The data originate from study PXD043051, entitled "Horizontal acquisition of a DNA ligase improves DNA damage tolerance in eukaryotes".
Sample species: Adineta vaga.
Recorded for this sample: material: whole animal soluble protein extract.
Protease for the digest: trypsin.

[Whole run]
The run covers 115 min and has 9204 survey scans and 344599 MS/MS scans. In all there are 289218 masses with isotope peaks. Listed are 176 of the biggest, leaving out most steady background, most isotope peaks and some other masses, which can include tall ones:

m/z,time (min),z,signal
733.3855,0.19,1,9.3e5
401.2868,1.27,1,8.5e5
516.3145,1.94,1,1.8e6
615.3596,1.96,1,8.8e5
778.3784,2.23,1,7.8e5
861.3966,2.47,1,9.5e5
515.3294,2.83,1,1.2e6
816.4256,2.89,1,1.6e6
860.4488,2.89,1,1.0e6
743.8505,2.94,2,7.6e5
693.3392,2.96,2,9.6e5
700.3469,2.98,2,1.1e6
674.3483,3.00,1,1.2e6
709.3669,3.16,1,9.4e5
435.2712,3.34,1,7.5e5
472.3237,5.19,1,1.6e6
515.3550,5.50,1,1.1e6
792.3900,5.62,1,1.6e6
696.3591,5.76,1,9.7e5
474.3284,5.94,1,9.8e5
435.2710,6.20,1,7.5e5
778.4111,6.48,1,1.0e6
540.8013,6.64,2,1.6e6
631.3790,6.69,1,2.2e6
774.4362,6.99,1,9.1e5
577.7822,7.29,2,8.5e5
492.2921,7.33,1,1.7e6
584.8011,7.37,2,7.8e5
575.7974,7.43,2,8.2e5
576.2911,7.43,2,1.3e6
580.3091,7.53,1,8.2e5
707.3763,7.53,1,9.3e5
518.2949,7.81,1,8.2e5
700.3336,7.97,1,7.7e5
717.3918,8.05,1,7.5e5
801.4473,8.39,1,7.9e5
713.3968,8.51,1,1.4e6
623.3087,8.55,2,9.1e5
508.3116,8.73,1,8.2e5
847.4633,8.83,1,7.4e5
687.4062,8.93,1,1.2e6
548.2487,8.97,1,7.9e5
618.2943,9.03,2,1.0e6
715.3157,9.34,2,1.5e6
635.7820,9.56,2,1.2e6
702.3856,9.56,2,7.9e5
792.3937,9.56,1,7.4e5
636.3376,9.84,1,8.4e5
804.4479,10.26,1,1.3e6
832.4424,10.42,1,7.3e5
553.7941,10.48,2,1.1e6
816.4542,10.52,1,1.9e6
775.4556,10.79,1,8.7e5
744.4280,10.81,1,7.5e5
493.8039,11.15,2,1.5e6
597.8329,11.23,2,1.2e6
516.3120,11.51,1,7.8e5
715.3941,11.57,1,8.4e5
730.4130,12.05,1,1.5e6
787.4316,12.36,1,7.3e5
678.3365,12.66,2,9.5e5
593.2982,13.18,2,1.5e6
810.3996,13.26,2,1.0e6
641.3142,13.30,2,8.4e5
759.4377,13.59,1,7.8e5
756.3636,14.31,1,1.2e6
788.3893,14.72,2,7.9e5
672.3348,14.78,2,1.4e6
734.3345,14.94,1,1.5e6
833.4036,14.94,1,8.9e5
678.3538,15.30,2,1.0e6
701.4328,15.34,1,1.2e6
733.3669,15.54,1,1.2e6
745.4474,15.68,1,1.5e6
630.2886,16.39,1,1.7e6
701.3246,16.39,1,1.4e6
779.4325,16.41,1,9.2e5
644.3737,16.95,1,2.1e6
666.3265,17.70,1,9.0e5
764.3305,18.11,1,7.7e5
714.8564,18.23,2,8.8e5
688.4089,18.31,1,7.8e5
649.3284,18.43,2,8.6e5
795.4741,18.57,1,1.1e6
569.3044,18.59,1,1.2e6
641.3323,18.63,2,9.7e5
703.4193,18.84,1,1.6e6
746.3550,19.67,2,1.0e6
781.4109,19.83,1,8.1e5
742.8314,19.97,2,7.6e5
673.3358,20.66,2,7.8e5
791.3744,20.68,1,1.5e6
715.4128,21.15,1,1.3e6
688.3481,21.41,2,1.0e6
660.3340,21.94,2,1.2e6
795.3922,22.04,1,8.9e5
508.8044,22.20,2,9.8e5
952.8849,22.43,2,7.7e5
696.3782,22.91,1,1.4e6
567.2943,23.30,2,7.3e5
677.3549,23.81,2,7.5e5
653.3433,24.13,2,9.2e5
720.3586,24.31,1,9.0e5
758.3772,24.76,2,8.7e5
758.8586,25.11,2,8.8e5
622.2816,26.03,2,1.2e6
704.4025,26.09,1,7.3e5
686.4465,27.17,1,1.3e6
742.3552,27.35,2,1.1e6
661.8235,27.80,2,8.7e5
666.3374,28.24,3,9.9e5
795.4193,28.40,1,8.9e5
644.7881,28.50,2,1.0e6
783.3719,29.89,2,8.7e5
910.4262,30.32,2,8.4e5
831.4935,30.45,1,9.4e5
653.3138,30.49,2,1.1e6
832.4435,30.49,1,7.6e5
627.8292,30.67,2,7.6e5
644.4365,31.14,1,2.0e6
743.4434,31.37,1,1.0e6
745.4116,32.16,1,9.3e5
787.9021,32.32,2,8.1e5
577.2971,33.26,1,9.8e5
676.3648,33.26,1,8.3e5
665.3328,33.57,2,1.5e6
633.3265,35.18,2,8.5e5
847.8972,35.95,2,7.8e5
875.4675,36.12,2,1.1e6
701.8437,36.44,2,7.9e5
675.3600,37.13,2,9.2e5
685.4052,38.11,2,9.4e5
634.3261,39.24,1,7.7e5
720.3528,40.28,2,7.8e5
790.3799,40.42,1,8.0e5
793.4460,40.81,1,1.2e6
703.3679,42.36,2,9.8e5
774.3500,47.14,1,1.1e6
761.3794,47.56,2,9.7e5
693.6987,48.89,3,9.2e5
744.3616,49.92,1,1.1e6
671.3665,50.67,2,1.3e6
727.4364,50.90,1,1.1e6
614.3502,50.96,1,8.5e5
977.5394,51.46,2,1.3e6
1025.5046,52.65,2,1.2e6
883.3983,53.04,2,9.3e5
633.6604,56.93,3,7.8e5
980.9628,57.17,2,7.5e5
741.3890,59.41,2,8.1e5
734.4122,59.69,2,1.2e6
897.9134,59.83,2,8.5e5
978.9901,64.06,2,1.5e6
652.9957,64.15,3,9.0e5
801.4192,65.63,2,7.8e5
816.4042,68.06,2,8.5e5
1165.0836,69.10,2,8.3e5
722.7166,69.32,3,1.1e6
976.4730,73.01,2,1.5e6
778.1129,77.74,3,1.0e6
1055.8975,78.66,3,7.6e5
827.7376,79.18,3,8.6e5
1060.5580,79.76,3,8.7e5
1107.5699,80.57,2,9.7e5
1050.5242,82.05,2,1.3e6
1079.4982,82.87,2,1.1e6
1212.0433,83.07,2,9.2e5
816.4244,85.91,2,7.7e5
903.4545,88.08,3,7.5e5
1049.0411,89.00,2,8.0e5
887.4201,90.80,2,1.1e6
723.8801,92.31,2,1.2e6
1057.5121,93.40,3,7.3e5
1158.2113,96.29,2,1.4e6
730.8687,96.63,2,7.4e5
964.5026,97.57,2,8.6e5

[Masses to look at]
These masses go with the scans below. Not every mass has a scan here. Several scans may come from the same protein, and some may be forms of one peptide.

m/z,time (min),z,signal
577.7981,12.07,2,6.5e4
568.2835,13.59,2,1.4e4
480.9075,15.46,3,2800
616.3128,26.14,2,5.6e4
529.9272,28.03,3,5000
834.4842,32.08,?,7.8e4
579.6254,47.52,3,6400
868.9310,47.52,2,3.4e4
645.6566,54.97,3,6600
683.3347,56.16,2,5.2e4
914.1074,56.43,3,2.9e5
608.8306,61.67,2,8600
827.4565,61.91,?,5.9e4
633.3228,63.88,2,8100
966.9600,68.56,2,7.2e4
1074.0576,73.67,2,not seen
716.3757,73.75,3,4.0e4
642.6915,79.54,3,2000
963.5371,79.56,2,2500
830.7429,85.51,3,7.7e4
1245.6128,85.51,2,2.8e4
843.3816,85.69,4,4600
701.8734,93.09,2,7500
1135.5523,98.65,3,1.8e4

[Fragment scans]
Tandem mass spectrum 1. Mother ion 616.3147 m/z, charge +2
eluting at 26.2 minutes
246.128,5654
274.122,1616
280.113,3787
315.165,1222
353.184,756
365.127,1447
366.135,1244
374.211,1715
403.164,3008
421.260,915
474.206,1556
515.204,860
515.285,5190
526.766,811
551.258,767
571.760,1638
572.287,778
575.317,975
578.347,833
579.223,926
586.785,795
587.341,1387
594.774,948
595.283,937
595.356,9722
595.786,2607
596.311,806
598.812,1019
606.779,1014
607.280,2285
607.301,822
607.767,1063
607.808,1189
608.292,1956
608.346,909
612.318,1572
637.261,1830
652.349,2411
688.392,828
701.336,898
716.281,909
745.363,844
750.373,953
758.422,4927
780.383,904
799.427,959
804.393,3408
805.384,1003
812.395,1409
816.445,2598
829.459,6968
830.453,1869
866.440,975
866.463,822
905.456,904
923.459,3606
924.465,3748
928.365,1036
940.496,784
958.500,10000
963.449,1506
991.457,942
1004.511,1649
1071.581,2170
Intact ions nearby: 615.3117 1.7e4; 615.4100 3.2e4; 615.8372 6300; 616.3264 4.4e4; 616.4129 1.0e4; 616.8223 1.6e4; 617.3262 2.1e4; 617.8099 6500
Top hit: C(cam)LEAYPTLHK
Confidence in the match: firm
Annotated peaks:
595.356 y5
758.422 y6
829.459 y7
958.500 y8
1071.581 y9
274.122 b2
403.164 b3
474.206 b4
637.261 b5
940.496 y8-H2O
246.128 a2
607.301 p-H2O++
607.808 p-H2O++ iso1

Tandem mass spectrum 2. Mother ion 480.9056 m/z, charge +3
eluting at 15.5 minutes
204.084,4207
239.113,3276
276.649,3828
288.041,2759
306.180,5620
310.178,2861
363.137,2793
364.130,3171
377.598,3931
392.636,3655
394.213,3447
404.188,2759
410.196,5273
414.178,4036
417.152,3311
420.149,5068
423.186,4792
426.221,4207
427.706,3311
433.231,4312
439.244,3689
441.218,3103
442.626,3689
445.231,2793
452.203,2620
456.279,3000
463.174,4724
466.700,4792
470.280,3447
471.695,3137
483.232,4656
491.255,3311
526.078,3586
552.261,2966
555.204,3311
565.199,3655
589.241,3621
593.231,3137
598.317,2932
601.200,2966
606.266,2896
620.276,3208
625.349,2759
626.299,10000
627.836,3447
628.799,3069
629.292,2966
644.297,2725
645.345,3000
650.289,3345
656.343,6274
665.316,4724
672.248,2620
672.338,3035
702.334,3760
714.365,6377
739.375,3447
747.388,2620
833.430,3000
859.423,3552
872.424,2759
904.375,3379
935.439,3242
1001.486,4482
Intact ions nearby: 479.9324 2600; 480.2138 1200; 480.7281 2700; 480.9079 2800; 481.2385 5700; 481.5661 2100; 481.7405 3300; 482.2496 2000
Top hit: LAHQHDLGQMYK
Confidence in the match: firm
Annotated peaks:
310.178 y2
441.218 y3
626.299 y5
739.375 y6
427.706 y7++
628.799 y10++
702.334 b6
620.276 y10-NH3++

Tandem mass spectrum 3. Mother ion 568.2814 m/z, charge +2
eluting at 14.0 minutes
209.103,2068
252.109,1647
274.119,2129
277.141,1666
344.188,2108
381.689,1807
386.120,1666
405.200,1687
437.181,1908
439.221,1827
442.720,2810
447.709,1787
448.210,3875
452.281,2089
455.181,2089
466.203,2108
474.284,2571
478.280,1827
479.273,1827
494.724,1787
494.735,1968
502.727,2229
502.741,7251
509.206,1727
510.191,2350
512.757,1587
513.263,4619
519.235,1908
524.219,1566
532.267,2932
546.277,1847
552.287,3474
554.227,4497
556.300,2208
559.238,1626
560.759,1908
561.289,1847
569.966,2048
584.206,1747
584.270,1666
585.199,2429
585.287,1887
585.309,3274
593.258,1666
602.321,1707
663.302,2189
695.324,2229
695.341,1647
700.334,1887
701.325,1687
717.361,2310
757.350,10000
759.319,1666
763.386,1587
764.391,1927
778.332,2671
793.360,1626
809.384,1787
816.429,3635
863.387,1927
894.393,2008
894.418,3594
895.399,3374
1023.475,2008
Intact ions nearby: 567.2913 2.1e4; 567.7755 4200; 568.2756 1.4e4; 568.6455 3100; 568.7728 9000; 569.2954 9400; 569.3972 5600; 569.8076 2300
Top hit: IQHGDYFAGK
Confidence in the match: fair
Annotated peaks:
585.309 y5
700.334 y6
757.350 y7
894.418 y8
447.709 y8++
502.727 y9-H2O++

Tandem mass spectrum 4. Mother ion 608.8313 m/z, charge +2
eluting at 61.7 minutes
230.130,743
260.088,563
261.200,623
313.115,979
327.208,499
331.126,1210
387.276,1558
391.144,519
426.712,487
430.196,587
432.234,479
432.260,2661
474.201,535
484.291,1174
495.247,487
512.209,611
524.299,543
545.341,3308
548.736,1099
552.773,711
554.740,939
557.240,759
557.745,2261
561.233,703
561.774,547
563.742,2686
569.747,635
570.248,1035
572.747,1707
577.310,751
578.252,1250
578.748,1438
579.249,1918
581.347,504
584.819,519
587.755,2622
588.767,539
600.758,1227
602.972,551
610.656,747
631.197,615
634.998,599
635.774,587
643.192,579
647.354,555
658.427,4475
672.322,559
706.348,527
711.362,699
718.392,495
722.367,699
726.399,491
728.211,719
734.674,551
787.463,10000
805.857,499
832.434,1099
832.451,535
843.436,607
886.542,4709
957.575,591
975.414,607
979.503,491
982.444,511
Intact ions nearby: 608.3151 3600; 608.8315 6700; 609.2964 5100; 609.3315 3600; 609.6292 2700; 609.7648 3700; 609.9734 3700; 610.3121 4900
Top hit: ENSVEIGQK(me)AK
Confidence in the match: speculative
Annotated peaks:
545.341 y5
658.427 y6
787.463 y7
886.542 y8
331.126 b3
430.196 b4
672.322 b6
313.115 b3-H2O

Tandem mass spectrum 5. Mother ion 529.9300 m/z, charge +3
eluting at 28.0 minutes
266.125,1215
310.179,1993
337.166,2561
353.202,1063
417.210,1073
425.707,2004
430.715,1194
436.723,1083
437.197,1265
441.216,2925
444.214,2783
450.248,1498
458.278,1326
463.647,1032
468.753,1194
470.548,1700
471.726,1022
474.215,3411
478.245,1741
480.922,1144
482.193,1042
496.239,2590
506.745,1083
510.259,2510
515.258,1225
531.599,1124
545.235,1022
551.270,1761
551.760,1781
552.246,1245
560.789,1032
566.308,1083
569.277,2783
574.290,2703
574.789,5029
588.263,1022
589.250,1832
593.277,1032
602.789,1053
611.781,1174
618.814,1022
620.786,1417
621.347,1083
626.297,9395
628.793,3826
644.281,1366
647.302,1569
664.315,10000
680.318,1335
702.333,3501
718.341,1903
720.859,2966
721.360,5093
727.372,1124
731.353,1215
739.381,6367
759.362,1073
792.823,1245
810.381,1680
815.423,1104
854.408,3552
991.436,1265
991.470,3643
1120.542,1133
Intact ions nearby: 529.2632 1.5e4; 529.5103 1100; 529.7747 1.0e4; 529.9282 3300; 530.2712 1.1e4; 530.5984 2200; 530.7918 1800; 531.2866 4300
Relative to scan 2, this peptide measures about 147.07 Da heavier. Recurring here: that scan's y2, y3, y5, y6 and y10++.
Top hit: FLAHQHDLGQMYK
Confidence in the match: firm
Annotated peaks:
310.179 y2
441.216 y3
569.277 y4
626.297 y5
739.381 y6
854.408 y7
991.470 y8
496.239 y8++
628.793 y10++
664.315 y11++
720.859 y12++
510.259 b9++
574.290 b10++
552.246 y4-NH3
551.270 y9-H2O++
551.760 y9-NH3++
266.125 int HQ
337.166 int AHQ
450.248 int LAHQ
721.360 y12++ iso1

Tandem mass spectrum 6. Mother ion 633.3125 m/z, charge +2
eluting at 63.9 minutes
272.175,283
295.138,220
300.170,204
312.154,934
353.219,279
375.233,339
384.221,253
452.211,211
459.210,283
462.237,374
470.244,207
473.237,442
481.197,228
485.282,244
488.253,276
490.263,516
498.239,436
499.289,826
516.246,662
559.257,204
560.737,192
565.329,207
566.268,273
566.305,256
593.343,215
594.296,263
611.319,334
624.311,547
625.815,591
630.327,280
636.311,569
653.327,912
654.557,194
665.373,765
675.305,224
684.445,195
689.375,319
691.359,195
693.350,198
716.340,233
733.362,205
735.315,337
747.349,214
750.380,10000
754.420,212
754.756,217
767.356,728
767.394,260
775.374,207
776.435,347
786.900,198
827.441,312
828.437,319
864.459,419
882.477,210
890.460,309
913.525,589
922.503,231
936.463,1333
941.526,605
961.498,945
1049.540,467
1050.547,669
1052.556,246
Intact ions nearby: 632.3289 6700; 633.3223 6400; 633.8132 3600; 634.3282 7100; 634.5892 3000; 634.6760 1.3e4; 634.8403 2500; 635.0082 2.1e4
Top hit: ESLWPYDISR
Confidence in the match: firm
Annotated peaks:
375.233 y3
490.263 y4
653.327 y5
750.380 y6
936.463 y7
1049.540 y8
516.246 b4
473.237 y4-NH3
312.154 b3-H2O
498.239 b4-H2O
488.253 a4
624.311 p-H2O++
272.175 int LW-CO
300.170 int LW

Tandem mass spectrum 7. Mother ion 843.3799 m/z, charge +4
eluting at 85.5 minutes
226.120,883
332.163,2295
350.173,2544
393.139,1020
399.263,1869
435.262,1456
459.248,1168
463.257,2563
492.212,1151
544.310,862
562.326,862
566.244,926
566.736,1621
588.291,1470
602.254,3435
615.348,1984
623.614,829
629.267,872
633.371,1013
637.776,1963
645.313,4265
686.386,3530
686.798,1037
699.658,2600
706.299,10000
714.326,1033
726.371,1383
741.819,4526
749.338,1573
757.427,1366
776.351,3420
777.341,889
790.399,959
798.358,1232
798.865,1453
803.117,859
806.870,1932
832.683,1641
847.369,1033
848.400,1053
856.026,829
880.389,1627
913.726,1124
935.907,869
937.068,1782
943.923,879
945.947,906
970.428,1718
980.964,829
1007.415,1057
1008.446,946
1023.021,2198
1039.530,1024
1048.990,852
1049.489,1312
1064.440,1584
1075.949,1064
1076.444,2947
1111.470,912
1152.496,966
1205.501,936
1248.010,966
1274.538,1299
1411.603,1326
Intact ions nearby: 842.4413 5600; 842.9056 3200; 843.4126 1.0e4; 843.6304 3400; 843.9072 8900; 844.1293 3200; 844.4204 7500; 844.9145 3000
Top hit: no peptide assigned

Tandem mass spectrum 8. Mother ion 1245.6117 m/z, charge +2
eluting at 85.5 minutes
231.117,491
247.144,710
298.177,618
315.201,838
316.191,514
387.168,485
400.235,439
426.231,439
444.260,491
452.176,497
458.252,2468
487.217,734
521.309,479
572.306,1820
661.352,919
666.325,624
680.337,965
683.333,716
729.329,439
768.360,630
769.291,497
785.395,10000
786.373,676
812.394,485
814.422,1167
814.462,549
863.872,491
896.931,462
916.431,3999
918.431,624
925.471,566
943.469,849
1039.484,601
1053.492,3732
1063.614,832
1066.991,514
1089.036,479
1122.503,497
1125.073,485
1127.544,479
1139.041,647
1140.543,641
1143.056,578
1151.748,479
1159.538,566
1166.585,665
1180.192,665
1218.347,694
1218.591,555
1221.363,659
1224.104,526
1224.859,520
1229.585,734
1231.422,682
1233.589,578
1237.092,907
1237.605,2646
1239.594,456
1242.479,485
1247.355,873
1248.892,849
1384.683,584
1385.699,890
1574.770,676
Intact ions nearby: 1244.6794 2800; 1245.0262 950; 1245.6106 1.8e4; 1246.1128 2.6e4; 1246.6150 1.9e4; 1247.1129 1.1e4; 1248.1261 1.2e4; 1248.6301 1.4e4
Top hit: TLTQQELEYFALHMPTEPWR
Confidence in the match: firm
Annotated peaks:
458.252 y3
785.395 y6
916.431 y7
1053.492 y8
1166.585 y9
1237.605 y10
1384.683 y11
316.191 b3
572.306 b5
814.422 b7
943.469 b8
1574.770 b13
768.360 y6-NH3
298.177 b3-H2O
426.231 b4-H2O
683.333 b6-H2O
925.471 b8-H2O
1237.092 p-NH3++
487.217 int TQQE

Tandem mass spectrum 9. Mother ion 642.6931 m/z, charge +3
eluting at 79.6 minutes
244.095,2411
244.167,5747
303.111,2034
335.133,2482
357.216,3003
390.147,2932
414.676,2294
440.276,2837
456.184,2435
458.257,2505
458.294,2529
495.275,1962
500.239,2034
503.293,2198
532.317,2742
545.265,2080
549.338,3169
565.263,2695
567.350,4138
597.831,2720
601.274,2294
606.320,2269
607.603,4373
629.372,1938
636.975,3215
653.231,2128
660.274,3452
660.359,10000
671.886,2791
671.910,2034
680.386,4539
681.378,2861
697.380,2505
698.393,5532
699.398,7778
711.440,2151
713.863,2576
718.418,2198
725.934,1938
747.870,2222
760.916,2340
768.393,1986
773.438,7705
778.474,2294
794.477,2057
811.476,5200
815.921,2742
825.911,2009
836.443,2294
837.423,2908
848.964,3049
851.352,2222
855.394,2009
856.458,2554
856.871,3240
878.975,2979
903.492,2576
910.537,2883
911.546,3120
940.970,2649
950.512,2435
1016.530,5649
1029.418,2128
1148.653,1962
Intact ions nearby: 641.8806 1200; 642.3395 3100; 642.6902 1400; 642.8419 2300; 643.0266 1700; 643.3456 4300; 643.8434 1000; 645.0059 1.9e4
Top hit: EKVPLMLVNEIDSTLPK
Confidence in the match: firm
Annotated peaks:
244.167 y2
458.294 y4
660.359 y6
773.438 y7
1016.530 y9
357.216 b3
567.350 b5
698.393 b6
811.476 b7
910.537 b8
606.320 y11-NH3++
549.338 b5-H2O
680.386 b6-H2O
681.378 b6-NH3
911.546 b8 iso1

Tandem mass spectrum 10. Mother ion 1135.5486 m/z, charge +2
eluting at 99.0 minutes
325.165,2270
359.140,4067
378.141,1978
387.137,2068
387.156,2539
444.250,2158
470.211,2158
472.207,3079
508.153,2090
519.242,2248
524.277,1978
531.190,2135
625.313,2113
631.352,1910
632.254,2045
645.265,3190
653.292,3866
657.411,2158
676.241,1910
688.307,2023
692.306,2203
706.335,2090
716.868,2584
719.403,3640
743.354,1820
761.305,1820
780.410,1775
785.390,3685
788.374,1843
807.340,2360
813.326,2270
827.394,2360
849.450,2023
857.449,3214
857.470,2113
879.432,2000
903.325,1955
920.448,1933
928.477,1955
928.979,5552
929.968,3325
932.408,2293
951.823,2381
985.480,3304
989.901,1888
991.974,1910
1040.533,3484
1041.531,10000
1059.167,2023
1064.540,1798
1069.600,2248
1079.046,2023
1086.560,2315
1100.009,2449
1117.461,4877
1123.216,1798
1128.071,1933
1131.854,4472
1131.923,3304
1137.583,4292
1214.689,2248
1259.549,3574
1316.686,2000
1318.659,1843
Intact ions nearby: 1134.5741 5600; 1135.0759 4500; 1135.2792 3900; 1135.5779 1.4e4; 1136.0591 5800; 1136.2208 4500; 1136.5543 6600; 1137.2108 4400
Top hit: DWGIDGYFYIPYDYLIEK
Confidence in the match: tentative
Next best: DWGIDGYFYIPYDYLLEK - tentative
Mass alone cannot separate the I and L versions.
Annotated peaks, assuming the first:
780.410 y6
1040.533 y8
1316.686 y10
359.140 b3
807.340 b7
1117.461 b9

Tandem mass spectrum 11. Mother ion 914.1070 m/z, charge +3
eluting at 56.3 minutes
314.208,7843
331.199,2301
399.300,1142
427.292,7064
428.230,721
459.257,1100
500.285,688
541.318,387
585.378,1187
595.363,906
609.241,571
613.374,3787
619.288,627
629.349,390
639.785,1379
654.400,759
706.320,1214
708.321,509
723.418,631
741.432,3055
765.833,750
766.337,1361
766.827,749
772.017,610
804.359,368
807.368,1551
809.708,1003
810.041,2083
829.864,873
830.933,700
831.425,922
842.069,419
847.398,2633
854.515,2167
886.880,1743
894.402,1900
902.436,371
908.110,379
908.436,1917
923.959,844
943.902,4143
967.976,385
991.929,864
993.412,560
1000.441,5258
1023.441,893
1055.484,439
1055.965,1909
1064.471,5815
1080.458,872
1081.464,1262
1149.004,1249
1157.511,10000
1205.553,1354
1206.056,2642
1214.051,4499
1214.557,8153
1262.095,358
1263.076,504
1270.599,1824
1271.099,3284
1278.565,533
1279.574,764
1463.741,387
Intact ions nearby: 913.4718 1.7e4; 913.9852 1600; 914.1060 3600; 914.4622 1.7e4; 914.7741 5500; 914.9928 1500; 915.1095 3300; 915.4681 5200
Top hit: SIIIWQLNNQHDPTGESTSC(cam)GAPSK
Confidence in the match: fair
Annotated peaks:
331.199 y3
459.257 y5
619.288 y6
706.320 y7
807.368 y8
894.402 y9
1023.441 y10
1080.458 y11
1278.565 y13
639.785 y13++
765.833 y15++
829.864 y16++
886.880 y17++
943.902 y18++
1000.441 y19++
1064.471 y20++
1157.511 y21++
1214.051 y22++
809.708 y22+++
1270.599 y23++
847.398 y23+++
314.208 b3
427.292 b4
613.374 b5
741.432 b6
854.515 b7
830.933 b14++
923.959 b16++
1205.553 b22++
991.929 y19-NH3++
1055.965 y20-NH3++
1149.004 y21-NH3++
1262.095 y23-NH3++
595.363 b5-H2O
723.418 b6-H2O
399.300 a4
585.378 a5
908.110 p-H2O+++
908.436 p-NH3+++
428.230 int IWQ
541.318 int IIWQ
766.337 y15++ iso1
810.041 y22+++ iso1
1206.056 b22++ iso1
1214.557 y22++ iso1
1271.099 y23++ iso1
1279.574 y13 iso1

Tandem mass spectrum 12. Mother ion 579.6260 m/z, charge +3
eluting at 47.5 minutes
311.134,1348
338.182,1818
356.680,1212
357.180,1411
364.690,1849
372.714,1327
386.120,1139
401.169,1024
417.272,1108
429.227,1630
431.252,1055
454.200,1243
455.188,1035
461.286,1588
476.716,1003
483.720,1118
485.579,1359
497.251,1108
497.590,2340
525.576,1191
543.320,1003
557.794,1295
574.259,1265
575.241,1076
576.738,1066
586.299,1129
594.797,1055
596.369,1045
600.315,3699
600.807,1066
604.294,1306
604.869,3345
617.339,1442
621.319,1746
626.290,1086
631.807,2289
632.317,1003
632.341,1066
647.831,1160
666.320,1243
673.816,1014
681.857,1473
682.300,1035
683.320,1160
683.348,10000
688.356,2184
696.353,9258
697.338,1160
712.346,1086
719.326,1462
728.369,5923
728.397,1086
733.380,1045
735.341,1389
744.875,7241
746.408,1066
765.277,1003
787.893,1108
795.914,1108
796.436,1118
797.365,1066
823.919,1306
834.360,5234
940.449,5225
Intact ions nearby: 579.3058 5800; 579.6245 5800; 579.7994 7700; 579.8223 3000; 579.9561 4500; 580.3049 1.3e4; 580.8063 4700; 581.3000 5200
Top hit: TLRDNQPDIPTFYR via the M+1 peak
Confidence in the match: good
Annotated peaks:
338.182 y2
586.299 y4
683.348 y5
796.436 y6
683.320 y11++
600.315 b5
728.369 b6
364.690 b6++
940.449 b8
666.320 y5-NH3
455.188 int DNQP

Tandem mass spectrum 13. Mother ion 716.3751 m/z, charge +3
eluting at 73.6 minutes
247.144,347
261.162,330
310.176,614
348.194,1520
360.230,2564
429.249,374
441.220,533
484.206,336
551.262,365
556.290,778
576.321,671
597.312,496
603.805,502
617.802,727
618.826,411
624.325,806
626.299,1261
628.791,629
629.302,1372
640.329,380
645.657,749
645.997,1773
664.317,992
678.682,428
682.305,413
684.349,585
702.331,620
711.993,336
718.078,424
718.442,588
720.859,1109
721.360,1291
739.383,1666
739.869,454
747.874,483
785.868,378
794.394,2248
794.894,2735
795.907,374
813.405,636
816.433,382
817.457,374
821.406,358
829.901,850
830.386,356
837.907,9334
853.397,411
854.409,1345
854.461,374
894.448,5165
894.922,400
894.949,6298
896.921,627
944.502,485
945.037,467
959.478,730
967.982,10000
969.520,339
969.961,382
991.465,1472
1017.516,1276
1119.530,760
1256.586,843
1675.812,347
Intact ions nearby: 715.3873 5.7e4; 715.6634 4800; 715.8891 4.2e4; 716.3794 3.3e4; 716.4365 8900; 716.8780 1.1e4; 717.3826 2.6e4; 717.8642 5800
Against scan 5, the neutral mass is about 559.34 Da heavier. Shared peaks include scan 5's y3, y5, y6, y7, y8, y10++, y11++ and y12++.
Top hit: LVFISFLAHQHDLGQMYK
Confidence in the match: firm
Annotated peaks:
310.176 y2
441.220 y3
626.299 y5
739.383 y6
854.409 y7
991.465 y8
1119.530 y9
1256.586 y10
628.791 y10++
664.317 y11++
720.859 y12++
794.394 y13++
837.907 y14++
894.448 y15++
967.982 y16++
645.657 y16+++
1017.516 y17++
678.682 y17+++
360.230 b3
551.262 y9-H2O++
785.868 y13-NH3++
959.478 y16-NH3++
247.144 int VF
261.162 int FI
348.194 int FIS
721.360 y12++ iso1
794.894 y13++ iso1
894.949 y15++ iso1

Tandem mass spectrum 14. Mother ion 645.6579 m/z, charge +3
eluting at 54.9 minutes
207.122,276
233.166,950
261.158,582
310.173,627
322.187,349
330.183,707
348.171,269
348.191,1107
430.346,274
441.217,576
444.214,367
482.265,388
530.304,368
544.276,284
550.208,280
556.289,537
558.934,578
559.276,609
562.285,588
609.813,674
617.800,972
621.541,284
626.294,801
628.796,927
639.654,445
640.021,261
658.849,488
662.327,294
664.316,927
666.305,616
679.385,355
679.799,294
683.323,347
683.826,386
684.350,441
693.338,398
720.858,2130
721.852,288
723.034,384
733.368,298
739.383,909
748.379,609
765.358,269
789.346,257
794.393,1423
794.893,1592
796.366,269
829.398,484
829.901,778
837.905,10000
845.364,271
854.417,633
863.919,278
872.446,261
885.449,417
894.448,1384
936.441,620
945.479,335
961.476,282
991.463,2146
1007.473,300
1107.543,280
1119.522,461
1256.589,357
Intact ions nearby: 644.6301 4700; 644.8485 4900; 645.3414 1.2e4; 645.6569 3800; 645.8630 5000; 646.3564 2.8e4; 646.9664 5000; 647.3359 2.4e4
Compared with scan 13, the neutral mass is about 212.15 Da lighter. Shared peaks include scan 13's y9, y10, y10++, y11++, y12++, y13++, y14++ and y15++.
Top hit: FISFLAHQHDLGQMYK
Confidence in the match: firm
Annotated peaks:
310.173 y2
441.217 y3
626.294 y5
739.383 y6
854.417 y7
991.463 y8
1119.522 y9
1256.589 y10
628.796 y10++
664.316 y11++
720.858 y12++
794.393 y13++
837.905 y14++
894.448 y15++
261.158 b2
348.191 b3
679.385 b6
829.398 y14-NH3++
885.449 y15-H2O++
330.183 b3-H2O
233.166 a2
639.654 p-H2O+++
322.187 int LAH
794.893 y13++ iso1
829.901 y14-NH3++ iso1

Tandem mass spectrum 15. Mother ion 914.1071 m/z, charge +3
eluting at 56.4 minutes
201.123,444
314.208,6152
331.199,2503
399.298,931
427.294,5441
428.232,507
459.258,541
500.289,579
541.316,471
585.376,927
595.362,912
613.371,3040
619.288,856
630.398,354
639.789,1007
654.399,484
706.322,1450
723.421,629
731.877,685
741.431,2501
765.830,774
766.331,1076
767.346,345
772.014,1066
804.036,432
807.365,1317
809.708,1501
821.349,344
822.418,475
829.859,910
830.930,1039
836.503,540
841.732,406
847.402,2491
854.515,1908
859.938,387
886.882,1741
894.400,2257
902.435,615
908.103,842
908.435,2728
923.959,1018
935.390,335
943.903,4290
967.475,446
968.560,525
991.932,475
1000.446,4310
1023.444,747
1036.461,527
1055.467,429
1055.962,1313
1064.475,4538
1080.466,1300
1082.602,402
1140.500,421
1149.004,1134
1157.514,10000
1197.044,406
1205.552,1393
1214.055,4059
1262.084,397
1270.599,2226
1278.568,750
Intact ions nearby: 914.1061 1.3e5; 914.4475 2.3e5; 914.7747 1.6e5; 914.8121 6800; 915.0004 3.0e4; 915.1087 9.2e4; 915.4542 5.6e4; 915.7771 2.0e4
Top hit: SIIIWQLNNQHDPTGESTSC(cam)GAPSK
Confidence in the match: fair
Annotated peaks:
331.199 y3
459.258 y5
619.288 y6
706.322 y7
807.365 y8
894.400 y9
1023.444 y10
1080.466 y11
1278.568 y13
639.789 y13++
765.830 y15++
829.859 y16++
886.882 y17++
943.903 y18++
1000.446 y19++
1064.475 y20++
1157.514 y21++
1214.055 y22++
809.708 y22+++
1270.599 y23++
847.402 y23+++
201.123 b2
314.208 b3
427.294 b4
613.371 b5
741.431 b6
854.515 b7
968.560 b8
1082.602 b9
731.877 b12++
830.930 b14++
923.959 b16++
967.475 b17++
1205.552 b22++
821.349 y16-NH3++
935.390 y18-NH3++
991.932 y19-NH3++
1055.467 y20-H2O++
1055.962 y20-NH3++
1149.004 y21-NH3++
1262.084 y23-NH3++
595.362 b5-H2O
723.421 b6-H2O
836.503 b7-H2O
822.418 b14-NH3++
1197.044 b22-NH3++
399.298 a4
585.376 a5
908.103 p-H2O+++
908.435 p-NH3+++
428.232 int IWQ
541.316 int IIWQ
766.331 y15++ iso1

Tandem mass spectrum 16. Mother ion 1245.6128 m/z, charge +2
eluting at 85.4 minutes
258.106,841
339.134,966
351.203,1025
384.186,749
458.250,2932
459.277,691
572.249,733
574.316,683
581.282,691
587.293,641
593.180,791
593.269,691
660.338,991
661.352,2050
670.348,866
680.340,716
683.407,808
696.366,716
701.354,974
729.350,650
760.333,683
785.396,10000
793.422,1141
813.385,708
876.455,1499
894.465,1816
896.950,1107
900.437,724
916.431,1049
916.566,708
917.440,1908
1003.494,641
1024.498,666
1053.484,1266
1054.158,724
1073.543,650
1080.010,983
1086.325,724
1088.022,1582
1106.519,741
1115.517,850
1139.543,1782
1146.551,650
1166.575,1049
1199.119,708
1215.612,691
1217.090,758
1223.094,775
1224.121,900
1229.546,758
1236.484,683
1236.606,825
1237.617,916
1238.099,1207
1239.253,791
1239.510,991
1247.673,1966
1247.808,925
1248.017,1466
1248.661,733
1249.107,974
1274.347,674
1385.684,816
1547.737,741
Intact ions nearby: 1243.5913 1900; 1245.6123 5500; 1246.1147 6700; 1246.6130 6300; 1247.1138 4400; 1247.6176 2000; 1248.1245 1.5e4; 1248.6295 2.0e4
The same precursor as scan 8 and at about the same time. Shared peaks include that scan's y3, y6, y7, y8, y9 and y10.
Top hit: TLTQQELEYFALHMPTEPWR
Confidence in the match: firm
Annotated peaks:
458.250 y3
587.293 y4
785.396 y6
916.431 y7
1053.484 y8
1166.575 y9
1237.617 y10
1547.737 y12
1088.022 y17++
701.354 b6
1106.519 b9
1236.606 p-H2O++

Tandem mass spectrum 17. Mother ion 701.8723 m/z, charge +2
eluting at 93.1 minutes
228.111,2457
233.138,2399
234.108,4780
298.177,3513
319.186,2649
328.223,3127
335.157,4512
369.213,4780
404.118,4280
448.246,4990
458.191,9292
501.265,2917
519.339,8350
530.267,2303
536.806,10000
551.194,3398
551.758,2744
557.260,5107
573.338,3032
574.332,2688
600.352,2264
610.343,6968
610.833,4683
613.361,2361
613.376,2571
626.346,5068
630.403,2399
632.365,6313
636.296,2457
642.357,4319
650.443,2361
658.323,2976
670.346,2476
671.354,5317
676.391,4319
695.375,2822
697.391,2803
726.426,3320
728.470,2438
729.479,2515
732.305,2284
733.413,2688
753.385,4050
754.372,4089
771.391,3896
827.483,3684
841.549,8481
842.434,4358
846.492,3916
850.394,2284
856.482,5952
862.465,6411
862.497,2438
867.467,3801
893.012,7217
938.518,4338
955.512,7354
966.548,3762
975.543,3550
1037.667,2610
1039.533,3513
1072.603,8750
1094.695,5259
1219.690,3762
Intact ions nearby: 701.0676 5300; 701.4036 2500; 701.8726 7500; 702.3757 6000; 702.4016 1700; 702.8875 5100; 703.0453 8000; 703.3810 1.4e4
Top hit: NVEDVLTLALTTN
Confidence in the match: firm
Annotated peaks:
234.108 y2
335.157 y3
448.246 y4
632.365 y6
733.413 y7
846.492 y8
458.191 b4
557.260 b5
670.346 b6
771.391 b7
955.512 b9
501.265 y5-H2O
753.385 b7-H2O
754.372 b7-NH3
328.223 int LTL

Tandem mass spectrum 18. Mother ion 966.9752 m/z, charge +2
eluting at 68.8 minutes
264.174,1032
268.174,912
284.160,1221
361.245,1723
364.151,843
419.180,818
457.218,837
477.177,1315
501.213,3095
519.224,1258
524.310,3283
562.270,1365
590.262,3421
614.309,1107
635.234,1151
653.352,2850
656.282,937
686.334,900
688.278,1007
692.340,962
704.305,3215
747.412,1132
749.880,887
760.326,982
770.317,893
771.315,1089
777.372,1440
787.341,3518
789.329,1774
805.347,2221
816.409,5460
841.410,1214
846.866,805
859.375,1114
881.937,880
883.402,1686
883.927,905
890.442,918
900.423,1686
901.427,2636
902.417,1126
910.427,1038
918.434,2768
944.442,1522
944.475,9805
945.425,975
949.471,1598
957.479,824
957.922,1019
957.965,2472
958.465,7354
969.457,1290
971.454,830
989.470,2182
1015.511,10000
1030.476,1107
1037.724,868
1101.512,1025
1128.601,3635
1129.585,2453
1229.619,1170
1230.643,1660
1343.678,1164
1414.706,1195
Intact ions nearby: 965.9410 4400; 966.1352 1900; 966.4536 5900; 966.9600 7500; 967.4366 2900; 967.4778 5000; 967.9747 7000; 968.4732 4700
Top hit: IGSC(pam)TANSLAGAYEYLTK
Confidence in the match: speculative
Annotated peaks:
361.245 y3
524.310 y4
653.352 y5
816.409 y6
944.475 y8
1015.511 y9
1128.601 y10
910.427 y17++
805.347 b8
918.434 b9
989.470 b10
692.340 y13-NH3++
901.427 y17-H2O++
787.341 b8-H2O
900.423 b9-H2O
971.454 b10-H2O
890.442 a9
957.965 p-H2O++
958.465 p-NH3++
364.151 int AYE

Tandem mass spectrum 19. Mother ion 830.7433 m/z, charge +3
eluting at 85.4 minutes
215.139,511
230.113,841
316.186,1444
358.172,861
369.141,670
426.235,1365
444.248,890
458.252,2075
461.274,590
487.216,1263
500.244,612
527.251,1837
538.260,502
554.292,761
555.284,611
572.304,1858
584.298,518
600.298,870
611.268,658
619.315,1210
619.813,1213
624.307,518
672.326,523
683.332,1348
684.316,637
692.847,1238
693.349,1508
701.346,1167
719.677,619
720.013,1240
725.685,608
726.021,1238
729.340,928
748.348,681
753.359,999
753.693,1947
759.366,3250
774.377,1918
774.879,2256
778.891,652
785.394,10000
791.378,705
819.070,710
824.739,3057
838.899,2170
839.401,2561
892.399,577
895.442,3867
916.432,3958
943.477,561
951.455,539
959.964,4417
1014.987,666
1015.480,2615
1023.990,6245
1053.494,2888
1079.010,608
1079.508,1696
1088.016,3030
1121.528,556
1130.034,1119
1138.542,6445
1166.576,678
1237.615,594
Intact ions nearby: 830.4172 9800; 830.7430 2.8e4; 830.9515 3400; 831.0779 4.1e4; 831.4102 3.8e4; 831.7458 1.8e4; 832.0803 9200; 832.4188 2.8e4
The same neutral mass as scan 8, at another charge and at about the same time. Shared peaks include scan 8's b5, b8, y3, y6, y7, y8, y9 and y10.
Top hit: TLTQQELEYFALHMPTEPWR
Confidence in the match: firm
Annotated peaks:
458.252 y3
785.394 y6
916.432 y7
1053.494 y8
527.251 y8++
1166.576 y9
1237.615 y10
619.315 y10++
692.847 y11++
774.377 y12++
838.899 y13++
895.442 y14++
959.964 y15++
1023.990 y16++
1088.016 y17++
725.685 y17+++
1138.542 y18++
759.366 y18+++
215.139 b2
316.186 b3
444.248 b4
572.304 b5
701.346 b6
943.477 b8
951.455 y15-NH3++
1014.987 y16-H2O++
1015.480 y16-NH3++
1079.010 y17-H2O++
1079.508 y17-NH3++
1130.034 y18-NH3++
426.235 b4-H2O
554.292 b5-H2O
555.284 b5-NH3
683.332 b6-H2O
684.316 b6-NH3
778.891 b13-H2O++
824.739 p-H2O+++
230.113 int TQ
358.172 int TQQ
487.216 int TQQE
619.813 y10++ iso1
693.349 y11++ iso1
726.021 y17+++ iso1
774.879 y12++ iso1
839.401 y13++ iso1

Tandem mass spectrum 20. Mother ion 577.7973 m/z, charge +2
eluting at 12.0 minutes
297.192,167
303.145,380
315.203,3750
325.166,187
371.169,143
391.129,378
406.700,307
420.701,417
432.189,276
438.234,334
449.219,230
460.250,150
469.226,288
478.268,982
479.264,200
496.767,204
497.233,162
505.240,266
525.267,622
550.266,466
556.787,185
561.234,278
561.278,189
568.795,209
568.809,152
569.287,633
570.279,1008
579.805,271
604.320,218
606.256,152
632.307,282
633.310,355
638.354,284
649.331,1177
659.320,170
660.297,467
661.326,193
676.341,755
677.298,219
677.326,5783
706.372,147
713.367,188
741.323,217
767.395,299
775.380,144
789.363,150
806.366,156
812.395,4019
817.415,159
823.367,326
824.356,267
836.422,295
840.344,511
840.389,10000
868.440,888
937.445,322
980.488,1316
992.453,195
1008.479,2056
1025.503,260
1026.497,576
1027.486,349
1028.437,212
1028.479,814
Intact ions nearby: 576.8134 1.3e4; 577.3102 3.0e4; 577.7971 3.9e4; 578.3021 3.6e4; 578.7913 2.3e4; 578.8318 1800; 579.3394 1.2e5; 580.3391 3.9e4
Top hit: YREEVYPAK
Confidence in the match: firm
Annotated peaks:
315.203 y3
478.268 y4
706.372 y6
449.219 b3
677.326 b5
840.389 b6
420.701 b6++
937.445 b7
469.226 b7++
1008.479 b8
297.192 y3-H2O
817.415 y7-H2O
303.145 b2-NH3
432.189 b3-NH3
561.234 b4-NH3
659.320 b5-H2O
660.297 b5-NH3
823.367 b6-NH3
649.331 a5
812.395 a6
980.488 a8
568.795 p-H2O++
569.287 p-NH3++

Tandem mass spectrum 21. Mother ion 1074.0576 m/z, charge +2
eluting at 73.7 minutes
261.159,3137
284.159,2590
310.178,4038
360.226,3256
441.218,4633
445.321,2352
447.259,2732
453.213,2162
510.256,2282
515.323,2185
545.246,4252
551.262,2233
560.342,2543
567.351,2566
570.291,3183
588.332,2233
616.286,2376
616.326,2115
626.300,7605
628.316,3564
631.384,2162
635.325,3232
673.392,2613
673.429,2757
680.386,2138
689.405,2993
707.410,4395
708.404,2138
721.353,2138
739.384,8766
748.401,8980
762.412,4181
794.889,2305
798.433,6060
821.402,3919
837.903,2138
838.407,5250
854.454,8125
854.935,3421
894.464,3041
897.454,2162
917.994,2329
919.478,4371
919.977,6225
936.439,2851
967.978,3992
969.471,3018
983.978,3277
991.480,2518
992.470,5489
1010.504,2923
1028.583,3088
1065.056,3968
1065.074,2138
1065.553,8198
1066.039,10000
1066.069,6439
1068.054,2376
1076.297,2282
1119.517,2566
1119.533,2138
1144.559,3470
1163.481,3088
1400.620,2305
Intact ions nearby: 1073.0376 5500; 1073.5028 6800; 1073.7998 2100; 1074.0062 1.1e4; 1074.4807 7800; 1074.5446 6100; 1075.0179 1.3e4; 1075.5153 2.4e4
Same neutral mass as scan 13, at another charge and at about the same time. The peaks in common include that scan's y3, y5, y6, y8, y9, y14++, y15++ and y16++.
Top hit: LVFISFLAHQHDLGQMYK
Confidence in the match: firm
Annotated peaks:
310.178 y2
441.218 y3
626.300 y5
739.384 y6
991.480 y8
1119.533 y9
837.903 y14++
894.464 y15++
967.978 y16++
360.226 b3
560.342 b5
707.410 b6
1028.583 b9
919.478 b16++
551.262 y9-H2O++
689.405 b6-H2O
1065.056 p-H2O++
1065.553 p-NH3++
447.259 int VFIS
919.977 b16++ iso1

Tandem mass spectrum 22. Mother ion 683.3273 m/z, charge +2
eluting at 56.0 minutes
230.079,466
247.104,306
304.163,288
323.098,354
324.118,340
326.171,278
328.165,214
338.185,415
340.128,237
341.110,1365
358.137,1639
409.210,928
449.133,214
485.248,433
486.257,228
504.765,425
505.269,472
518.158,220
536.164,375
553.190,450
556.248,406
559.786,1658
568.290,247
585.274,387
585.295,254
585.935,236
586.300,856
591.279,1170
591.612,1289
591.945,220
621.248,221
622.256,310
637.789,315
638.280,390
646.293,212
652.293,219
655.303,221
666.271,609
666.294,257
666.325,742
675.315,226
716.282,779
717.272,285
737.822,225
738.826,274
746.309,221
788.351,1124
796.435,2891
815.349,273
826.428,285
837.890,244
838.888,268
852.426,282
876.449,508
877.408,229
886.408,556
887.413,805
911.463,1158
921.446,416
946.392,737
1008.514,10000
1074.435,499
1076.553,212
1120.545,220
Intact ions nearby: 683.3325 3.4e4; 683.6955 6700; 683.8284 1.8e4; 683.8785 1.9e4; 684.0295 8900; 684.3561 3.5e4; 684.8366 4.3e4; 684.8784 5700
Top hit: DNQPDIPTFYR
Confidence in the match: firm
Annotated peaks:
338.185 y2
485.248 y3
586.300 y4
796.435 y6
911.463 y7
1008.514 y8
504.765 y8++
230.079 b2
358.137 b3
568.290 y4-H2O
666.325 y5-NH3
559.786 y9-H2O++
340.128 b3-H2O
341.110 b3-NH3
553.190 b5-NH3
666.271 b6-NH3
326.171 int PDI
505.269 y8++ iso1

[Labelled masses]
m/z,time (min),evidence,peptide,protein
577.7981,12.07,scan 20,YREEVYPAK,Uncharacterized protein (A0A813VRQ2)
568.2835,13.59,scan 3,IQHGDYFAGK (uncertain),"26S proteasome non-ATPase regulatory subunit 7 (A0A818TP38), if the peptide is right"
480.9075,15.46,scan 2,LAHQHDLGQMYK,Uncharacterized protein (A0A813VRQ2)
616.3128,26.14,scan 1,C(cam)LEAYPTLHK,26S proteasome non-ATPase regulatory subunit 7 (A0A818TP38)
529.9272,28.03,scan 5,FLAHQHDLGQMYK,Uncharacterized protein (A0A813VRQ2)
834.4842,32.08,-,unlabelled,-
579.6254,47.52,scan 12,TLRDNQPDIPTFYR via the M+1 peak,Uncharacterized protein (A0A813VRQ2)
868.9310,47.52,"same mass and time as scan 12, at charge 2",TLRDNQPDIPTFYR via the M+1 peak,Uncharacterized protein (A0A813VRQ2)
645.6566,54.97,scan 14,FISFLAHQHDLGQMYK,Uncharacterized protein (A0A813VRQ2)
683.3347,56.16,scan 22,DNQPDIPTFYR,Uncharacterized protein (A0A813VRQ2)
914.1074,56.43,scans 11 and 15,SIIIWQLNNQHDPTGESTSC(cam)GAPSK (uncertain),-
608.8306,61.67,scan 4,ENSVEIGQK(me)AK (only a guess),"Uncharacterized protein (A0A813VRQ2), if the peptide is right"
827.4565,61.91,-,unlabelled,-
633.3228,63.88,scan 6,ESLWPYDISR,Peptidase C1A papain C-terminal domain-containing protein (A0A813XTZ5)
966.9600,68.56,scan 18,IGSC(pam)TANSLAGAYEYLTK (only a guess),"Peptidase C1A papain C-terminal domain-containing protein (A0A813XTZ5), if the peptide is right"
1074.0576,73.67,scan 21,LVFISFLAHQHDLGQMYK,Uncharacterized protein (A0A813VRQ2)
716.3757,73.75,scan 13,LVFISFLAHQHDLGQMYK,Uncharacterized protein (A0A813VRQ2)
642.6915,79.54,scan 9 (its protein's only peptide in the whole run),EKVPLMLVNEIDSTLPK,Uncharacterized protein (A0A818HQ42) (rests on one peptide)
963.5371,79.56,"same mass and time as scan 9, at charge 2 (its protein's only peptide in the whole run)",EKVPLMLVNEIDSTLPK,Uncharacterized protein (A0A818HQ42) (rests on one peptide)
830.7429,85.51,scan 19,TLTQQELEYFALHMPTEPWR,Uncharacterized protein (A0A813VRQ2)
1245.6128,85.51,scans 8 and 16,TLTQQELEYFALHMPTEPWR,Uncharacterized protein (A0A813VRQ2)
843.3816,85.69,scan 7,unlabelled,-
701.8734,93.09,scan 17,NVEDVLTLALTTN,Uncharacterized protein (A0A813VRQ2)
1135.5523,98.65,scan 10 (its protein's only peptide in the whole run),DWGIDGYFYIPYDYLIEK (I or L uncertain),Peptidase C1A papain C-terminal domain-containing protein (A0A813UAJ2) (rests on one peptide)

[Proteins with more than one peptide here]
- Scans 2, 5, 8, 12, 13, 14, 16, 17, 19, 20, 21 and 22: 9 peptides of Uncharacterized protein (BJG266_LOCUS20091, A0A813VRQ2, Adineta steineri). These scans cover residues 463-482, 609-622, 727-739 and 792-818 of its 902 residues. Scan 4 may belong here too.